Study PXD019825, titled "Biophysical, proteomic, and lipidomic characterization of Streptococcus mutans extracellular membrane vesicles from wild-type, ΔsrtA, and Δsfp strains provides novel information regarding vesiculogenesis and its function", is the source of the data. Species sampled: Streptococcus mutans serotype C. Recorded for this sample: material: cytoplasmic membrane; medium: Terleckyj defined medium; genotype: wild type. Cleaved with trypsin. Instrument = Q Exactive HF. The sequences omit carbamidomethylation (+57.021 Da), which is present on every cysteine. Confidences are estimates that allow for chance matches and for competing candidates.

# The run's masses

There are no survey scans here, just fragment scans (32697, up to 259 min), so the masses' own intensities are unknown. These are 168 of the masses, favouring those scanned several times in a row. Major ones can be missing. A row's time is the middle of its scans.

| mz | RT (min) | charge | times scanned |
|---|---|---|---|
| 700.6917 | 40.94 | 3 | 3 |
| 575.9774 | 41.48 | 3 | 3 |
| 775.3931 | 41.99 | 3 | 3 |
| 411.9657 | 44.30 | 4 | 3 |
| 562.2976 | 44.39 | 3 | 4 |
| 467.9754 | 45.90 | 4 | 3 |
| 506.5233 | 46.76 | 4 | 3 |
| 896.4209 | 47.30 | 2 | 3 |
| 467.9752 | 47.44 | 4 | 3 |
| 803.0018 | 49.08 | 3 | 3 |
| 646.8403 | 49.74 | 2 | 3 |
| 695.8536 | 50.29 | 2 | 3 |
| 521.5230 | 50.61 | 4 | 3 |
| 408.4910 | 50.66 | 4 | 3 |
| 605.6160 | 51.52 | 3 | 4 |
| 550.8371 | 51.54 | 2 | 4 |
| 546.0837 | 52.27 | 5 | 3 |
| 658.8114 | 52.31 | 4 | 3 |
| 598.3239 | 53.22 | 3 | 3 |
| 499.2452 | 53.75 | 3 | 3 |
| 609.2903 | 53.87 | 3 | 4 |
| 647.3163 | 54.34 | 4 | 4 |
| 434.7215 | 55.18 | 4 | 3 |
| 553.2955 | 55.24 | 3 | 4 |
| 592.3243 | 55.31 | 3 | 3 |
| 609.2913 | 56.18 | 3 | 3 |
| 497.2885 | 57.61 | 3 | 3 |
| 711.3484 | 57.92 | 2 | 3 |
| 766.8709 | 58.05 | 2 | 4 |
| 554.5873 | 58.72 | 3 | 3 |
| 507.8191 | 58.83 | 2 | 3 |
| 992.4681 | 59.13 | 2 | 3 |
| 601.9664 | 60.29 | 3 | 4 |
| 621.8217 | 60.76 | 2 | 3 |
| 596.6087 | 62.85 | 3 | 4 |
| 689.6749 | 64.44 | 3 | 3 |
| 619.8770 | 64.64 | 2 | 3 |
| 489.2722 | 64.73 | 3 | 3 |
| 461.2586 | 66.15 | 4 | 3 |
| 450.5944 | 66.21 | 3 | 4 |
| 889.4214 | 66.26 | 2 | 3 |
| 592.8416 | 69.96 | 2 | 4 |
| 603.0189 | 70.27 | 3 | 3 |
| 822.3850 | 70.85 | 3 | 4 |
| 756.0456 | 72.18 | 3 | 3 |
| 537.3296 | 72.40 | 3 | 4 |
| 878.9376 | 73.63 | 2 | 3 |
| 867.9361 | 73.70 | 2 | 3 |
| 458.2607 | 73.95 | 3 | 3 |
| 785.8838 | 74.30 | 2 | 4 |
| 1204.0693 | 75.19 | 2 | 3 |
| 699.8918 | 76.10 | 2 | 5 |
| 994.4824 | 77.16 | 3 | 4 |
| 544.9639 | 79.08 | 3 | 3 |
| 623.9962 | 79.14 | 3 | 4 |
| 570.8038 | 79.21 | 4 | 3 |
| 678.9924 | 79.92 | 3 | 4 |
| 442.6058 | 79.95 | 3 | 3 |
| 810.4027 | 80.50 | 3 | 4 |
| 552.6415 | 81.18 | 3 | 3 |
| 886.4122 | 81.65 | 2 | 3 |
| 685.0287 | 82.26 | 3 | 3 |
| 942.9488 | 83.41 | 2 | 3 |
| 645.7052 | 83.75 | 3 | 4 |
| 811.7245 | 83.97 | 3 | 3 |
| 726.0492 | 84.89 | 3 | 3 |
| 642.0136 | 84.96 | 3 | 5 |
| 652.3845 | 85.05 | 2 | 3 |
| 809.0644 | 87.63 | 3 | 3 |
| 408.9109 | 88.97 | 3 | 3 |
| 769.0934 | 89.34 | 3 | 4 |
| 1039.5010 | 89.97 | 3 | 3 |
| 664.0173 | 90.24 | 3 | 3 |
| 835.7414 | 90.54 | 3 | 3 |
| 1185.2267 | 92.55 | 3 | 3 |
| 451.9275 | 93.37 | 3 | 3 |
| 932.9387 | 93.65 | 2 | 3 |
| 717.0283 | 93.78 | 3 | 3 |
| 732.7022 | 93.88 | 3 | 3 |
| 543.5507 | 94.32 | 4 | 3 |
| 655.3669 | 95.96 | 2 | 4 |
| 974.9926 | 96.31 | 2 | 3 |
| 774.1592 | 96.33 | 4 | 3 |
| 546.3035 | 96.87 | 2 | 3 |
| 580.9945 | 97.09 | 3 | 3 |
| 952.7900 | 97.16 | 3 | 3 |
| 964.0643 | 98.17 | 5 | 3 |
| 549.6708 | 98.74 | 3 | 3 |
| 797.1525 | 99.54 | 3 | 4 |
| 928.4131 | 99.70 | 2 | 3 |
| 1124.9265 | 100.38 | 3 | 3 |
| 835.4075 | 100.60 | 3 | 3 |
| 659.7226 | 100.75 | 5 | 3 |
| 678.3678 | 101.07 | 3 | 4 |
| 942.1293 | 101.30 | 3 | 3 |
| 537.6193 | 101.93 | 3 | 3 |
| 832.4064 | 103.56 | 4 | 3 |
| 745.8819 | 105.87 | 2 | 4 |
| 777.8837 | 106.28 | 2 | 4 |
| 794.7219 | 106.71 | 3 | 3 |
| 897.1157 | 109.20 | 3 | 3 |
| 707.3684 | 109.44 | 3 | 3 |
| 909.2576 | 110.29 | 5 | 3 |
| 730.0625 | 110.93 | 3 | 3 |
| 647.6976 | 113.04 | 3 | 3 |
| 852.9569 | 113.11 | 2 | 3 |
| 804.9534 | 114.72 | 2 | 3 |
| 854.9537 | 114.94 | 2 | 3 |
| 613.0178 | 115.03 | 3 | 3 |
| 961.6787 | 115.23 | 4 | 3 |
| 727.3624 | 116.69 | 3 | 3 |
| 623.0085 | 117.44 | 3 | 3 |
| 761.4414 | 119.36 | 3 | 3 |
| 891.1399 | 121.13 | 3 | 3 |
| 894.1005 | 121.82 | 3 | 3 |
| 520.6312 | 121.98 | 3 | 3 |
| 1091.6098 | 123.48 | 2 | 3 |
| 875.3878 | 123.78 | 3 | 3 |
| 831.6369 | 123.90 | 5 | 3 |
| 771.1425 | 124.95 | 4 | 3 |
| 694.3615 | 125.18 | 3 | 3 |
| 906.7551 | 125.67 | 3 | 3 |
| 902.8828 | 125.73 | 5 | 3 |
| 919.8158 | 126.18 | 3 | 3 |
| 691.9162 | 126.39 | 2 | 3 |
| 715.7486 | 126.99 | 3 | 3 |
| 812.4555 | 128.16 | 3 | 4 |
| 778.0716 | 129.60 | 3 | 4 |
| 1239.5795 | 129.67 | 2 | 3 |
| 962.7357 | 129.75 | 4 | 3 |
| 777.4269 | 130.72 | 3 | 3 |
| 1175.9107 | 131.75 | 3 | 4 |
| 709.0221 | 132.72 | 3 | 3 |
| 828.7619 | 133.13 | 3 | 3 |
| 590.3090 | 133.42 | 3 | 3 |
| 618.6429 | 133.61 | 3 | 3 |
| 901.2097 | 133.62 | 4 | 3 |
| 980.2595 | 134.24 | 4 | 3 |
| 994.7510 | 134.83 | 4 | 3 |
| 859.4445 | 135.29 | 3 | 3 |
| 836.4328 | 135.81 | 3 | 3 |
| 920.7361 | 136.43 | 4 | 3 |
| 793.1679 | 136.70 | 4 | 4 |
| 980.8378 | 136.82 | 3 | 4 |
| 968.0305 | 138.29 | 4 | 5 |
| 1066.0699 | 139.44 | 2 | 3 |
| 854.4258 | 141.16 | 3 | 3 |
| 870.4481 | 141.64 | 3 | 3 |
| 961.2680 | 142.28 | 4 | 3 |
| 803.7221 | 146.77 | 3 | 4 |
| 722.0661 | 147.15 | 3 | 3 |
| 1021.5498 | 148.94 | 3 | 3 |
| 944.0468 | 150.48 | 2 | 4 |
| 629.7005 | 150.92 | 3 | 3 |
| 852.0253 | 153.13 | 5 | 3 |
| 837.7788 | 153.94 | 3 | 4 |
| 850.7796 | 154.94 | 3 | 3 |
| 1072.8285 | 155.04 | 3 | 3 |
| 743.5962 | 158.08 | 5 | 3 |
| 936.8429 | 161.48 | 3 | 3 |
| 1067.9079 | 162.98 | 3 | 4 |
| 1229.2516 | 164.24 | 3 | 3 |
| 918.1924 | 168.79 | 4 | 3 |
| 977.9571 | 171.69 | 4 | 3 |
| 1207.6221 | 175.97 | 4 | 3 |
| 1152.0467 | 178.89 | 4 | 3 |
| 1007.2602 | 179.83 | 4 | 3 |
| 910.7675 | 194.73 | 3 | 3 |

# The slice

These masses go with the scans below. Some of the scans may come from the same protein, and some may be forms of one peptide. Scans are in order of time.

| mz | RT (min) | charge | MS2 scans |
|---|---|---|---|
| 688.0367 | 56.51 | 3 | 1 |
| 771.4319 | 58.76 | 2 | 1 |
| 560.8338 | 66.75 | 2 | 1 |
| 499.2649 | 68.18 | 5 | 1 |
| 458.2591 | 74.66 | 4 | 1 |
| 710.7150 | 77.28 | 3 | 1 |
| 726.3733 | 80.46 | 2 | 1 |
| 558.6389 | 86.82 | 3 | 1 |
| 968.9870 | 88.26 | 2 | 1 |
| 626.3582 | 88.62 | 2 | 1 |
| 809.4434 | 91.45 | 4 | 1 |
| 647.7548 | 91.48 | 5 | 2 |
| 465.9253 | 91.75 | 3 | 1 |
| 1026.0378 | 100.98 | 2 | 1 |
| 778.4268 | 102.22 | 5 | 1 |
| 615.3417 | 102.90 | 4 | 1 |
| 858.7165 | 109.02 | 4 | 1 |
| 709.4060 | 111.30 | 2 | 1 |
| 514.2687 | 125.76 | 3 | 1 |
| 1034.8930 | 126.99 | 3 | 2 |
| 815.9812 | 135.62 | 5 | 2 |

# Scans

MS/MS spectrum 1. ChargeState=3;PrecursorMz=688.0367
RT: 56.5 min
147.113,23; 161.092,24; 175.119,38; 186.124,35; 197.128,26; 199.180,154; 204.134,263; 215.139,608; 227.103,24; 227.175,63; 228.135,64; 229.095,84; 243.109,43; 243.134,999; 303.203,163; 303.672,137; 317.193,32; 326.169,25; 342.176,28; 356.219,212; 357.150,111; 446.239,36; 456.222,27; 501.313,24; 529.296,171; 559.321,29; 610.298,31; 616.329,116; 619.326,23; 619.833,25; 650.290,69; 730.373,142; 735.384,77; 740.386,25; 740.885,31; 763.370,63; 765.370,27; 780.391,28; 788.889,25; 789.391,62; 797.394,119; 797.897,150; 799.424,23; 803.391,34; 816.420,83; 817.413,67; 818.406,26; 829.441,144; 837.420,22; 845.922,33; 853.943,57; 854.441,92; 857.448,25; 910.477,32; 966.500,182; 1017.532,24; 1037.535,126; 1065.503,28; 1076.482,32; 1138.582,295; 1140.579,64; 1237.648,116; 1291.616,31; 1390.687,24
Peptide: LEIINNQVTAHVNSPEVGK
ID confidence: confident
Source protein: Beta sliding clamp (dnaN, A0AAX1K1D9)
Assignments:
147.11,y1
186.12,y2-H2O
199.18,int II-CO
204.13,y2
215.14,a2
227.10,int PE
227.18,int II
228.14,int IN
229.10,int NN
243.11,int NQ
243.13,b2
303.20,y3
326.17,int PEV
342.18,int INN
356.22,b3
357.15,int NNQ
456.22,int NNQV
529.30,y5
616.33,y6
619.33,y12^2
619.83,y12^2 13C
730.37,y7
740.39,y14^2
740.89,y14^2 13C
788.89,y15-NH3^2
797.39,y15^2
797.90,y15^2 13C
829.44,y8
853.94,y16^2
854.44,y16^2 13C
910.48,y17^2
966.50,y9
1037.54,y10
1138.58,y11
1237.65,y12

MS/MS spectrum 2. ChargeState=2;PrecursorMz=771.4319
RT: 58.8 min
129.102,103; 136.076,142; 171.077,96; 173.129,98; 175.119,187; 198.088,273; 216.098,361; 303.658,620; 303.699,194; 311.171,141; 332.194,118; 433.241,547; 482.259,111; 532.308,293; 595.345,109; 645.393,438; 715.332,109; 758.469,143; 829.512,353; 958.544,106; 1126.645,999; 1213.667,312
Peptide: LSQSPAEAILVTGQK
ID confidence: confident
Source protein: Aminopeptidase P (pepP, Q8DSE4)
Assignments:
129.10,y1-H2O
173.13,a2
198.09,int SQ-H2O
216.10,int SQ
311.17,b3-H2O
332.19,y3
433.24,y4
482.26,int PAEAI
532.31,y5
595.35,int PAEAIL
645.39,y6
758.47,y7
829.51,y8
958.54,y9
1126.65,y11
1213.67,y12

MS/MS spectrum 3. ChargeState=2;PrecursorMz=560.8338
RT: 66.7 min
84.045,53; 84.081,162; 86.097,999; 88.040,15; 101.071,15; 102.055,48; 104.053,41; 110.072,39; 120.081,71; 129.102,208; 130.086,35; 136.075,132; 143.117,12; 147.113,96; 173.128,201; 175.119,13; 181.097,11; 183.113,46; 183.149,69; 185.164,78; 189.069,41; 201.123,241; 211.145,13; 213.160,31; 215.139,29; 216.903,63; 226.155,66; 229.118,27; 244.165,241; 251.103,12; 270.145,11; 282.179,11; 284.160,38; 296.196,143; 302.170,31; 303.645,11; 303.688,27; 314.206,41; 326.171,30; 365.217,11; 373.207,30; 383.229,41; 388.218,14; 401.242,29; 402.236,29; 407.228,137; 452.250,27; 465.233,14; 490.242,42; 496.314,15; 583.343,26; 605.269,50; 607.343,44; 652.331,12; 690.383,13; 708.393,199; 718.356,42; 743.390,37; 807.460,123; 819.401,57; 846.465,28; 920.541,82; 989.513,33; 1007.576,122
Peptide: ISLVTSIYPK
ID confidence: confident
Source protein: Histidine phosphatase family protein (IGS65_004545, A0AAX1K4N7)
Assignments:
84.08,imm K-NH3
86.10,imm L/I
129.10,y1-H2O
130.09,y1-NH3
136.08,imm Y
147.11,y1
173.13,a2
183.11,b2-H2O
185.16,int LV-CO
201.12,b2
213.16,int LV
226.16,y2-H2O
244.17,y2
284.16,int TSI-H2O
296.20,b3-H2O
302.17,int TSI
314.21,b3
401.24,int SLVT
407.23,y3
465.23,int TSIY
496.31,b5-H2O
583.34,b6-H2O
607.34,y5
690.38,y6-H2O
708.39,y6
807.46,y7
920.54,y8
1007.58,y9

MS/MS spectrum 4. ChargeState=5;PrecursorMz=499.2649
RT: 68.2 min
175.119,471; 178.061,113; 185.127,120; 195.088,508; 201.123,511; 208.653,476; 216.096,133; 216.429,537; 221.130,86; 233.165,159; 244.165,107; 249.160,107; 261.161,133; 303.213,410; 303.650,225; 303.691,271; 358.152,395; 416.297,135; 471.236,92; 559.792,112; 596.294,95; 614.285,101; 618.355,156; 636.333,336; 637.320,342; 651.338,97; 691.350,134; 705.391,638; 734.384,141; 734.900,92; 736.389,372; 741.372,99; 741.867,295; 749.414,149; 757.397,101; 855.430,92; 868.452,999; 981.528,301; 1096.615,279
Peptide: ALGHYLKDITFDHIYSSDLKR
ID confidence: confident
Source protein: Histidine phosphatase family protein (IGS65_004545, A0AAX1K4N7)
Assignments:
175.12,y1
185.13,b2
195.09,int GH
208.65,y3^2
303.21,y2
358.15,int GHY
416.30,y3
471.24,int LGHY
559.79,y9^2
618.36,y5
705.39,y6
741.37,y12^2
855.43,y14^2
868.45,y7
981.53,y8

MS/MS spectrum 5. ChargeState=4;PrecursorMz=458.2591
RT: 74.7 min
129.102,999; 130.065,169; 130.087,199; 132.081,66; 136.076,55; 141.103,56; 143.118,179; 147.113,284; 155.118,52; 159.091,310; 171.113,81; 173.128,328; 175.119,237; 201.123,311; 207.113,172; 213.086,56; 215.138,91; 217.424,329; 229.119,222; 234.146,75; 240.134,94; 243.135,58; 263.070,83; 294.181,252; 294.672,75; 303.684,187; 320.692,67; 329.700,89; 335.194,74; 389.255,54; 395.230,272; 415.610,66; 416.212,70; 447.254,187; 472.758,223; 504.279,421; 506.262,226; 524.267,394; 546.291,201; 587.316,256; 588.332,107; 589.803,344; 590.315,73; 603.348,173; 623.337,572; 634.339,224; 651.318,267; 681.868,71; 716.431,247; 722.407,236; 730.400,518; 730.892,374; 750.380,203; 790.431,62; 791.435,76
Peptide: IEKPALSFLQDAWRR
ID confidence: probable
Source protein: ABC transporter permease (IGS65_006540, A0AAX1K0T4)
Assignments:
159.09,imm W
175.12,y1
215.14,a2
243.14,b2
294.67,y4^2
416.21,y6^2
472.76,y7^2
546.29,y8^2
588.33,y4
589.80,y9^2
681.87,y11^2
722.41,b7-NH3
730.40,y12^2

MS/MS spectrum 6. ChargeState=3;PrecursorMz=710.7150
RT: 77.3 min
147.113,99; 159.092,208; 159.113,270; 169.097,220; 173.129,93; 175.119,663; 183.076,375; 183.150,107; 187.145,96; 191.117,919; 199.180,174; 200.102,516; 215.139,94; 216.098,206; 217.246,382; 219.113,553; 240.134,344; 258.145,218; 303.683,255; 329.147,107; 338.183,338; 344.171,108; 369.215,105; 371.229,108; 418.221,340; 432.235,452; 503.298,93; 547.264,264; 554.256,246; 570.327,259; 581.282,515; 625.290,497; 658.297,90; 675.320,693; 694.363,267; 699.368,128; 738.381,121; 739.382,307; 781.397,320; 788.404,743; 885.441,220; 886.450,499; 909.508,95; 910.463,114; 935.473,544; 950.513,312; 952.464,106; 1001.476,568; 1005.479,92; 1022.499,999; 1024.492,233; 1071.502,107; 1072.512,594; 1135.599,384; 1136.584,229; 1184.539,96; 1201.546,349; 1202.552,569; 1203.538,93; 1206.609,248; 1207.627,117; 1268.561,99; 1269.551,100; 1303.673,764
Peptide: AQEKIEKPALSFLQDAWR
ID confidence: confident
Source protein: ABC transporter permease (IGS65_006540, A0AAX1K0T4)
Assignments:
159.09,imm W
175.12,y1
183.08,b2-NH3
200.10,b2
329.15,b3
344.17,y2-NH3
369.22,int PALS
371.23,int EKI
432.24,y3
547.26,y4
570.33,b5
658.30,y5-NH3
675.32,y5
699.37,b6
788.40,y6
935.47,y7
1005.48,y8-NH3
1022.50,y8
1135.60,y9
1206.61,y10
1303.67,y11
Another precursor seems to contribute: AFEADFIASEYR (2+, m/z 709.83): b2 219.11, y2 338.18, y4 554.26, y5 625.29, y6 738.38, y7 885.44

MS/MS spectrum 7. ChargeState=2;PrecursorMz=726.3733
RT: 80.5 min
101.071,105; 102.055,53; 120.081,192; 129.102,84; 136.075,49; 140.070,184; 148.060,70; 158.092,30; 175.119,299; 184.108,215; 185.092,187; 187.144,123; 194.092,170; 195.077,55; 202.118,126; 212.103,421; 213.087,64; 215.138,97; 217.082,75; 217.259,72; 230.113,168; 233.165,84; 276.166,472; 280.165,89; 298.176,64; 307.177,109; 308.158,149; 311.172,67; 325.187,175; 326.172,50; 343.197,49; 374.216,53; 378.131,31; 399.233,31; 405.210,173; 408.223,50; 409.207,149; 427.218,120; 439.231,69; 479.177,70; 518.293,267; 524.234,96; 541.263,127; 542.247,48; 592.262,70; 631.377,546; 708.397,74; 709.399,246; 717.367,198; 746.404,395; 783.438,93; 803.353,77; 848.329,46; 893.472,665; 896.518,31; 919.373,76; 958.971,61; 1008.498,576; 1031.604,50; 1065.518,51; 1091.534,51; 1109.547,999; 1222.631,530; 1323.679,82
Peptide: QTITDFDIIETR
ID confidence: confident
Source protein: Aminopeptidase P (pepP, Q8DSE4)
Assignments:
101.07,a1
102.06,imm E
120.08,imm F
158.09,y1-NH3
175.12,y1
187.14,int TI-CO
202.12,a2
212.10,b2-H2O
213.09,b2-NH3
215.14,int TI
217.08,int TD
230.11,b2
276.17,y2
325.19,b3-H2O
326.17,b3-NH3
343.20,b3
378.13,int DFD
405.21,y3
427.22,b4-NH3
479.18,int TDFD
518.29,y4
541.26,b5-H2O
542.25,b5-NH3
631.38,y5
717.37,prec-H2O^2
746.40,y6
803.35,b7-H2O
893.47,y7
1008.50,y8
1091.53,y9-H2O
1109.55,y9
1222.63,y10
1323.68,y11

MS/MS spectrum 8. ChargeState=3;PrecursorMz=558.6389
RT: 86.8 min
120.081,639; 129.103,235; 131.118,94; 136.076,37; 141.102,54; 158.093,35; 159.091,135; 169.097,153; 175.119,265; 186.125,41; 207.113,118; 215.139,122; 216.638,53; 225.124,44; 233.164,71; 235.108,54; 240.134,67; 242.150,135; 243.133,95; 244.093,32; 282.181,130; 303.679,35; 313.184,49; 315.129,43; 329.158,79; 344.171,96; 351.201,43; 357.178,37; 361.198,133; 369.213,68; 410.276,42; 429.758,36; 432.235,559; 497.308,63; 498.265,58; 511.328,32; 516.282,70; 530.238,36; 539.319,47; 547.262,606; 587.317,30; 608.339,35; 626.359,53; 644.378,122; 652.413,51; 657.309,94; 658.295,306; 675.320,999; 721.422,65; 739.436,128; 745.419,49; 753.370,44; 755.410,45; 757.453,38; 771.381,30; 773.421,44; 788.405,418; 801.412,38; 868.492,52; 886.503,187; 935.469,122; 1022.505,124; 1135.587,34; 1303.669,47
Against scan 6, the neutral mass is about 456.23 Da lighter. Recurring here: that scan's y3, y4, y5, y6, y7, y8, y9 and y11. Moved by the same mass: that scan's b6 to 243.13 (b2 here).
Peptide: IEKPALSFLQDAWR
ID confidence: confident
Source protein: ABC transporter permease (IGS65_006540, A0AAX1K0T4)
Assignments:
120.08,imm F
141.10,int PA-CO
158.09,y1-NH3
159.09,imm W
169.10,int PA
175.12,y1
207.11,int SF-CO
215.14,a2
225.12,b2-H2O
235.11,int SF
242.15,int LQ
243.13,b2
244.09,int QD
282.18,int PAL
315.13,int QDA
329.16,y5-H2O^2
344.17,y2-NH3
357.18,int LQD
361.20,y2
369.21,int PALS
410.28,int KPAL
432.24,y3
511.33,a5
516.28,int PALSF
530.24,y4-NH3
539.32,b5
547.26,y4
657.31,y5-H2O
658.30,y5-NH3
675.32,y5
721.42,b7-H2O
739.44,b7
771.38,y6-NH3
788.41,y6
868.49,b8-H2O
886.50,b8
935.47,y7
1022.51,y8
1135.59,y9
1303.67,y11

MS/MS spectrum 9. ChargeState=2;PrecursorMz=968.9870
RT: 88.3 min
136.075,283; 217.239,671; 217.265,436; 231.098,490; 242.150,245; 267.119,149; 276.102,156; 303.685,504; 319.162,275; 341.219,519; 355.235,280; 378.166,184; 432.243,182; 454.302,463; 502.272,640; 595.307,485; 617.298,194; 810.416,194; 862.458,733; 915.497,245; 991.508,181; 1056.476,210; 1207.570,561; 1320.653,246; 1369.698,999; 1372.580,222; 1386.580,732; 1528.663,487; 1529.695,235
Peptide: IESGMVITDEPGIYLDGK
ID confidence: probable
Source protein: Aminopeptidase P (pepP, Q8DSE4)
Assignments:
136.08,imm Y
276.10,int SGM
319.16,y3
432.24,y4
595.31,y5
617.30,b6
862.46,y8
991.51,y9
1207.57,y11
1320.65,y12

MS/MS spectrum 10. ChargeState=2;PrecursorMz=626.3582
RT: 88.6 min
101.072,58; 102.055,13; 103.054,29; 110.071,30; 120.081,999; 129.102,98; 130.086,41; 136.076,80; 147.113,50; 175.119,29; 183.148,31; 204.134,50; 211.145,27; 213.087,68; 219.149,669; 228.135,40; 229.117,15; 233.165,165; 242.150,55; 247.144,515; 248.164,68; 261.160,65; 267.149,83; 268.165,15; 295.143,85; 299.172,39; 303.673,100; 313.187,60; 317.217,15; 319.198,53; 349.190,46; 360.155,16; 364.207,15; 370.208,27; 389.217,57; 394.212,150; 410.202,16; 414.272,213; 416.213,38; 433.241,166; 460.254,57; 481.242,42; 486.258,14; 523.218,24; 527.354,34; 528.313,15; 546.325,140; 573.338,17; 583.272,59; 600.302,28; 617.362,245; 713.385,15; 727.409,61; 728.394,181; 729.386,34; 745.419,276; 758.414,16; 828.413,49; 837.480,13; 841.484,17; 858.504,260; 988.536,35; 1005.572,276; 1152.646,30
Peptide: VFFLQALNATK
ID confidence: confident
Source protein: Beta sliding clamp (dnaN, A0AAX1K1D9)
Assignments:
101.07,imm Q
120.08,imm F
129.10,y1-H2O
130.09,y1-NH3
147.11,y1
219.15,a2
228.14,int LN
233.17,int FL-CO
242.15,int LQ
247.14,b2
248.16,y2
261.16,int FL
267.15,int FF-CO
295.14,int FF
299.17,int ALN
313.19,int LQA
319.20,y3
364.21,y7-H2O^2
370.21,int ALNA
389.22,int FLQ
394.21,b3
416.21,y4-NH3
433.24,y4
460.25,int FLQA
528.31,y5-H2O
546.33,y5
617.36,y6
727.41,y7-H2O
728.39,y7-NH3
745.42,y7
841.48,y8-NH3
858.50,y8
1005.57,y9
1152.65,y10

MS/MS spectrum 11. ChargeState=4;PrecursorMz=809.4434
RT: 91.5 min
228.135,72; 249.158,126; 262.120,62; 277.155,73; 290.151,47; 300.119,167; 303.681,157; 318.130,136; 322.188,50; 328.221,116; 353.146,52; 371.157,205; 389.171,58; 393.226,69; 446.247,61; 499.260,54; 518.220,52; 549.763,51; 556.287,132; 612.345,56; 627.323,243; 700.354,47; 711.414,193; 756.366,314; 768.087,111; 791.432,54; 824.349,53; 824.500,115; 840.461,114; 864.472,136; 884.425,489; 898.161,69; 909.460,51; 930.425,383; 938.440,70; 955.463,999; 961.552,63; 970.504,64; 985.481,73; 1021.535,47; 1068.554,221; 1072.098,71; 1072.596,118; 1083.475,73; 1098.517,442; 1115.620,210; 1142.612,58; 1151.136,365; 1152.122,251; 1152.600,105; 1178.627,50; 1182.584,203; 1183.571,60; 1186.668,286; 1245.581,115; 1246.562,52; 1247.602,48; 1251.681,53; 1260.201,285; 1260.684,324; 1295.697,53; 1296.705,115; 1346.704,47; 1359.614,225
Peptide: TIISETAFAASTQESRPILTGVHLVLTNHK
ID confidence: probable
Source protein: Beta sliding clamp (dnaN, A0AAX1K1D9)
Assignments:
290.15,int AFA
300.12,int SET-H2O
318.13,int SET
328.22,b3
499.26,y4
612.35,y5
627.32,b6-H2O
711.41,y6
791.43,y22^3
824.50,y7
840.46,y23^3
961.55,y8
1072.10,y19^2
1072.60,y19^2 13C
1115.62,y20^2
1142.61,y21-NH3^2
1151.14,y21^2
1186.67,y22^2
1251.68,y23-NH3^2
1260.20,y23^2
1295.70,y24^2

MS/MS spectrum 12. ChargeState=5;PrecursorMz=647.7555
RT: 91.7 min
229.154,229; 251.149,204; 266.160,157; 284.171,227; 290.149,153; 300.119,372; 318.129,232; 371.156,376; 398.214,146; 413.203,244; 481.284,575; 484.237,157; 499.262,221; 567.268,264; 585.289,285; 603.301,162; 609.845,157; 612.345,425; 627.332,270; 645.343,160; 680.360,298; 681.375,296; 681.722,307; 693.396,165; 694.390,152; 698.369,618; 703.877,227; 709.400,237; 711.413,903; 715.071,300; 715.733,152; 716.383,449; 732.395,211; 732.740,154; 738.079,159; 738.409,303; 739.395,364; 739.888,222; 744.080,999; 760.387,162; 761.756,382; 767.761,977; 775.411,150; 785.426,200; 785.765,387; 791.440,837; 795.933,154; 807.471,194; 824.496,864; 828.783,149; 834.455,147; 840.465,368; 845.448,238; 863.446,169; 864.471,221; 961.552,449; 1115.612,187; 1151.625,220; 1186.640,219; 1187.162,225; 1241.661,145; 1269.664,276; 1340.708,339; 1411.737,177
Same neutral mass as scan 11, at another charge and at about the same time. The peaks in common include scan 11's y4, y5, y6, y7, y8, y20^2, y22^3 and y23^3.
Peptide: TIISETAFAASTQESRPILTGVHLVLTNHK
ID confidence: confident
Source protein: Beta sliding clamp (dnaN, A0AAX1K1D9)
Assignments:
251.15,int HL
266.16,y2-H2O
284.17,y2
290.15,int AFA
300.12,int SET-H2O
318.13,int SET
398.21,y3
481.28,y8^2
499.26,y4
609.85,y11^2
612.35,y5
627.33,b6-H2O
645.34,b6
693.40,y6-H2O
694.39,y6-NH3
698.37,b7-H2O
711.41,y6
715.07,y19^3
716.38,b7
744.08,y20^3
767.76,y21^3
791.44,y22^3
807.47,y7-NH3
824.50,y7
840.47,y23^3
845.45,b8-H2O
863.45,b8
961.55,y8
1115.61,y20^2
1186.64,y22^2

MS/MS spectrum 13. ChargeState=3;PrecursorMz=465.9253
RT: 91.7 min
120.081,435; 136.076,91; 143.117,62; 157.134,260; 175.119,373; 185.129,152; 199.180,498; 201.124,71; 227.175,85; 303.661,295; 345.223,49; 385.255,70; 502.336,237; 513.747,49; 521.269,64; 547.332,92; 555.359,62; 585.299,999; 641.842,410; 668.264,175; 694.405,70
Peptide: LLKWNDTSYKK
ID confidence: possible
Source protein: Histidine phosphatase family protein (IGS65_004545, A0AAX1K4N7), if the peptide is right
Assignments:
136.08,imm Y
199.18,a2
227.18,b2
585.30,y9^2
641.84,y10^2

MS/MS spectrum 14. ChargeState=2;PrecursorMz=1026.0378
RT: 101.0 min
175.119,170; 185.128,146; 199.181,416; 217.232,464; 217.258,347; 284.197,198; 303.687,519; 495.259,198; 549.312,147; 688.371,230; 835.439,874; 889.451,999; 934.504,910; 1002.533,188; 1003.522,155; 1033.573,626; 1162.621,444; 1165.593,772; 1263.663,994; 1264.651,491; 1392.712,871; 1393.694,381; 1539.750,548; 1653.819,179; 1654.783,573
Peptide: LLGNNFETEVVFNTNALR
ID confidence: probable
Source protein: Beta sliding clamp (dnaN, A0AAX1K1D9)
Assignments:
175.12,y1
185.13,int AL
199.18,a2
284.20,b3
495.26,b5-NH3
688.37,y6
835.44,y7
889.45,b8
934.50,y8
1033.57,y9
1162.62,y10
1263.66,y11
1392.71,y12
1539.75,y13
1653.82,y14

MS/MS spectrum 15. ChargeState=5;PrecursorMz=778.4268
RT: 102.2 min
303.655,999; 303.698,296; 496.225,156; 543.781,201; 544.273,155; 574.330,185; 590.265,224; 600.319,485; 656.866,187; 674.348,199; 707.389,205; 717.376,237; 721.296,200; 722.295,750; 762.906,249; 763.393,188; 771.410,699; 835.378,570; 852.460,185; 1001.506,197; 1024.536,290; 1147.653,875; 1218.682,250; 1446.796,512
Peptide: SLQKETAQNILIVGHGATLTASIQTLLGCEPAQLRR
ID confidence: possible
Source protein: Histidine phosphatase family protein (IGS65_004545, A0AAX1K4N7), if the peptide is right
Assignments:
543.78,y9^2
600.32,y10^2
656.87,y11^2
707.39,y12^2
762.91,y13-NH3^2

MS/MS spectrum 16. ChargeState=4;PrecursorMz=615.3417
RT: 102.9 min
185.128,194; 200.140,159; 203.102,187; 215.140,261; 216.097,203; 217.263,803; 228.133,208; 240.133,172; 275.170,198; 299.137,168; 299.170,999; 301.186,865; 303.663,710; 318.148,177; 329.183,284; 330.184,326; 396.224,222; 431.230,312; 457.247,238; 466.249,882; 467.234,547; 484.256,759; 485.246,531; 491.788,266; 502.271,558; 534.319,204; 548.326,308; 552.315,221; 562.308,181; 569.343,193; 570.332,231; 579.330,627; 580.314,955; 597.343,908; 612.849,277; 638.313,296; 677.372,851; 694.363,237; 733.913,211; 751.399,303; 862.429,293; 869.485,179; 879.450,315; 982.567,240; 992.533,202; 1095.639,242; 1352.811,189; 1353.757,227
Peptide: KVLRDEQLLEELIQLEAYQK
ID confidence: confident
Source protein: 5-formyltetrahydrofolate cyclo-ligase (IGS65_006265, A0AAX1K0P5)
Assignments:
275.17,y2
431.23,y7-H2O^2
491.79,b8^2
548.33,b9^2
612.85,b10^2
638.31,y5
677.37,b11^2
733.91,b12^2
751.40,y6
862.43,y7-NH3
869.49,b7
879.45,y7
982.57,b8
992.53,y8
1095.64,b9
1353.76,b11

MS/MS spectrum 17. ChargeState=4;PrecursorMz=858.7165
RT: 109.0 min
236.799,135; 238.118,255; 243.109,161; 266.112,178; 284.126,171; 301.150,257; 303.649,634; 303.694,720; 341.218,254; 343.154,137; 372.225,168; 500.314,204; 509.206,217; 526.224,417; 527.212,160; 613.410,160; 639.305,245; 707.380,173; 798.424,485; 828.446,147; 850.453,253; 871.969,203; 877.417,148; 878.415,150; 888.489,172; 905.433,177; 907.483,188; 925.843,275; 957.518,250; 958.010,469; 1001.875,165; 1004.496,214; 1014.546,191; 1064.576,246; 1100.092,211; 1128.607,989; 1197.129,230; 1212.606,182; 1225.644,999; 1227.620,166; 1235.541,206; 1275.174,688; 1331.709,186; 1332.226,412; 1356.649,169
Peptide: ETAQNILIVGHGATLTASIQTLLGCEPAQLRR
ID confidence: probable
Source protein: Histidine phosphatase family protein (IGS65_004545, A0AAX1K4N7)
Assignments:
243.11,int QN
284.13,b3-H2O
301.15,int TAQ
341.22,int NIL
526.22,b5-H2O
527.21,b5-NH3
639.31,b6-H2O
707.38,y12^2
798.42,y22^3
850.45,y24^3
925.84,y26^3
957.52,y17^2
1064.58,y19^2
1100.09,y20^2
1128.61,y21^2
1197.13,y22^2
1225.64,y23^2
1275.17,y24^2
1331.71,y25^2

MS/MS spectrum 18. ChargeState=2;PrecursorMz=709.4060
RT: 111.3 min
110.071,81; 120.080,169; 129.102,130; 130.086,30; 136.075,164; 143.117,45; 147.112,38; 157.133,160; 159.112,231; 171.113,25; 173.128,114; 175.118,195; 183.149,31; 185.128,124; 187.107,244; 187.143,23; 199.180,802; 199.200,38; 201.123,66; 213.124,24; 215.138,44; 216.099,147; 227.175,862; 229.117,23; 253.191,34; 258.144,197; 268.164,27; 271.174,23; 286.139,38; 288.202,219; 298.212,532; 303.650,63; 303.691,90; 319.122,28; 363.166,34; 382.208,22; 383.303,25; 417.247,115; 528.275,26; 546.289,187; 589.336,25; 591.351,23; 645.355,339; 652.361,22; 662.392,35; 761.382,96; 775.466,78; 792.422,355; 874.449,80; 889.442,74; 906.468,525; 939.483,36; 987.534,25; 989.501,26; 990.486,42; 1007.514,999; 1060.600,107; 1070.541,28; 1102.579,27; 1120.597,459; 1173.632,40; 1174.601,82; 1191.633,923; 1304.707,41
Peptide: LLALTNFVEELR
ID confidence: confident
Source protein: Aminopeptidase P (pepP, Q8DSE4)
Assignments:
120.08,imm F
157.13,int LA-CO
175.12,y1
185.13,int LA
187.14,int LT-CO
199.18,a2
201.12,int VE-CO
215.14,int LT
216.10,int TN
227.18,b2
229.12,int VE
271.17,y2-NH3
288.20,y2
298.21,b3
363.17,int TNF
417.25,y3
528.28,y4-H2O
546.29,y4
645.36,y5
792.42,y6
889.44,y7-NH3
906.47,y7
989.50,y8-H2O
990.49,y8-NH3
1007.51,y8
1102.58,y9-H2O
1120.60,y9
1173.63,y10-H2O
1174.60,y10-NH3
1191.63,y10
1304.71,y11

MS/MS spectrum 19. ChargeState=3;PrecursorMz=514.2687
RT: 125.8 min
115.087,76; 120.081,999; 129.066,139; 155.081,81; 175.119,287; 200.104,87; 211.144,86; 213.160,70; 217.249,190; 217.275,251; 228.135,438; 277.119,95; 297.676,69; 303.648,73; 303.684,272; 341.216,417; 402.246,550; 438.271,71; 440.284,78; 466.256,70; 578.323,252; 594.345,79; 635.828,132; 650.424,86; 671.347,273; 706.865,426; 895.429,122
Peptide: QVRNM(ox)TLSYKER
ID confidence: unlikely
Source protein: ABC transporter permease (IGS65_006540, A0AAX1K0T4), if the peptide is right
Assignments:
175.12,y1
228.14,b2
706.87,y11^2

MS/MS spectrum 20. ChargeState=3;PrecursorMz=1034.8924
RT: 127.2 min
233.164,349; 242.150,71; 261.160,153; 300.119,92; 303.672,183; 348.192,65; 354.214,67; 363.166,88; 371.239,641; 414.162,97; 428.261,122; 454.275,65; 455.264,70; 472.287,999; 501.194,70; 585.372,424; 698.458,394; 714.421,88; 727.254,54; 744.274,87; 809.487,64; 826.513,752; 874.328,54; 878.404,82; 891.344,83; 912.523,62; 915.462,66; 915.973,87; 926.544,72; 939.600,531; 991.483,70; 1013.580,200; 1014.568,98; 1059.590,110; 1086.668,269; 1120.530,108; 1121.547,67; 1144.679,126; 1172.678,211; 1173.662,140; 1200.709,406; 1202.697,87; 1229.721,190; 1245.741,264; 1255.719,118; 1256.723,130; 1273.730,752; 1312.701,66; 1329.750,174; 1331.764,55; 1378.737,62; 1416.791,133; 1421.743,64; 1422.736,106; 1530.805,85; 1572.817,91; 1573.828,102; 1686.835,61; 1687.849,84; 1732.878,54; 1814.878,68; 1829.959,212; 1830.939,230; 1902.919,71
Peptide: FISPIRPFTLTPSDNSENFIQLITPVR
ID confidence: confident
Source protein: Beta sliding clamp (dnaN, A0AAX1K1D9)
Assignments:
233.16,a2
242.15,int IQ
261.16,b2
300.12,int PSD
348.19,b3
354.21,y3-NH3
371.24,y3
414.16,int PSDN
454.28,y4-H2O
455.26,y4-NH3
472.29,y4
501.19,int PSDNS
585.37,y5
698.46,y6
714.42,b6
809.49,y7-NH3
826.51,y7
915.46,y16^2
939.60,y8
1059.59,b9
1086.67,y9
1144.68,a10
1172.68,b10
1200.71,y10
1245.74,a11
1255.72,b11-H2O
1256.72,b11-NH3
1273.73,b11
1312.70,y11-NH3
1329.75,y11
1416.79,y12
1421.74,y25^2
1530.81,y13
1572.82,b14
1573.83,b14 13C
1732.88,y15
1829.96,y16

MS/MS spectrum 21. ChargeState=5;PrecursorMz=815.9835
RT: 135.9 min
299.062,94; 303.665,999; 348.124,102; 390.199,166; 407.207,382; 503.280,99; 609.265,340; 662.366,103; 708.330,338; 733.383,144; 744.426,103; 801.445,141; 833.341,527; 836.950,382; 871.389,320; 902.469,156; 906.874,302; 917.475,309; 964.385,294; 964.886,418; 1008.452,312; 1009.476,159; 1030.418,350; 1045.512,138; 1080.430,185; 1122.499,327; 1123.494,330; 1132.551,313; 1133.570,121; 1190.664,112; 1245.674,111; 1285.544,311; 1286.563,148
Peptide: SAIPHGVAGDKVIQLGEMLTMDFGCYYNHYVSDMTR
ID confidence: probable
Source protein: Aminopeptidase P (pepP, Q8DSE4)
Assignments:
407.21,y3
609.27,y5
662.37,b7
708.33,y6
833.34,y13^2
836.95,b17^2
871.39,y7
902.47,b18^2
906.87,y14^2
964.39,y15^2
964.89,y15^2 13C
1008.45,y8
1080.43,y17^2
1122.50,y9
1123.49,y9 13C
1245.67,b13
1285.54,y10

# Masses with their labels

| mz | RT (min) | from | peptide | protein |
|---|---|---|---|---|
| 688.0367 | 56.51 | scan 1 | LEIINNQVTAHVNSPEVGK | dnaN |
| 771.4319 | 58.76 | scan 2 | LSQSPAEAILVTGQK | pepP |
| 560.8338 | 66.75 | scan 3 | ISLVTSIYPK | Histidine phosphatase family protein (A0AAX1K4N7) |
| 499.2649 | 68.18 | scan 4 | ALGHYLKDITFDHIYSSDLKR | Histidine phosphatase family protein (A0AAX1K4N7) |
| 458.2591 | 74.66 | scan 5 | IEKPALSFLQDAWRR | ABC transporter permease (A0AAX1K0T4) |
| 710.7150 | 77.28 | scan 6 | AQEKIEKPALSFLQDAWR | ABC transporter permease (A0AAX1K0T4) |
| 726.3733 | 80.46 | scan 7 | QTITDFDIIETR | pepP |
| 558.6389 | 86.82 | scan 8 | IEKPALSFLQDAWR | ABC transporter permease (A0AAX1K0T4) |
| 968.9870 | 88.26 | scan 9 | IESGMVITDEPGIYLDGK | pepP |
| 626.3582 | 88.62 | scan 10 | VFFLQALNATK | dnaN |
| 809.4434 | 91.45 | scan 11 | TIISETAFAASTQESRPILTGVHLVLTNHK | dnaN |
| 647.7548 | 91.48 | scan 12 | TIISETAFAASTQESRPILTGVHLVLTNHK | dnaN |
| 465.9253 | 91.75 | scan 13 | LLKWNDTSYKK (uncertain) | Histidine phosphatase family protein (A0AAX1K4N7), if the peptide is right |
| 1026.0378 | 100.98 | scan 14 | LLGNNFETEVVFNTNALR | dnaN |
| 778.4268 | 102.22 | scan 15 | SLQKETAQNILIVGHGATLTASIQTLLGCEPAQLRR (uncertain) | Histidine phosphatase family protein (A0AAX1K4N7), if the peptide is right |
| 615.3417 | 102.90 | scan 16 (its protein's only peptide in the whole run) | KVLRDEQLLEELIQLEAYQK | 5-formyltetrahydrofolate cyclo-ligase (A0AAX1K0P5) (rests on one peptide) |
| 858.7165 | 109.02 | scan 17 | ETAQNILIVGHGATLTASIQTLLGCEPAQLRR | Histidine phosphatase family protein (A0AAX1K4N7) |
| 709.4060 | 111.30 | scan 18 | LLALTNFVEELR | pepP |
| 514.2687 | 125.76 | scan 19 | QVRNM(ox)TLSYKER (only a guess) | ABC transporter permease (A0AAX1K0T4), if the peptide is right |
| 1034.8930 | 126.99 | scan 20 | FISPIRPFTLTPSDNSENFIQLITPVR | dnaN |
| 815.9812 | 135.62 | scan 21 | SAIPHGVAGDKVIQLGEMLTMDFGCYYNHYVSDMTR | pepP |

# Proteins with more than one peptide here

- Scans 1, 10, 11, 12, 14 and 20: 5 peptides of Beta sliding clamp (dnaN, A0AAX1K1D9). These scans cover residues 9-19, 144-173, 255-272, 292-310 and 350-376 of its 378 residues.
- Scans 2, 7, 9, 18 and 21: 5 peptides of Aminopeptidase P (pepP, Q8DSE4). These scans cover residues 12-26, 62-73, 114-125, 192-227 and 307-324 of its 354 residues.
- Scans 3, 4 and 17: 3 peptides of Histidine phosphatase family protein (IGS65_004545, A0AAX1K4N7). These scans cover residues 38-58, 95-104 and 143-174 of its 208 residues. Scans 13 and 15 may belong here too.
- Scans 5, 6 and 8: 3 peptides of ABC transporter permease (IGS65_006540, A0AAX1K0T4). These scans cover residues 18-36 of its 343 residues. Scan 19 may belong here too.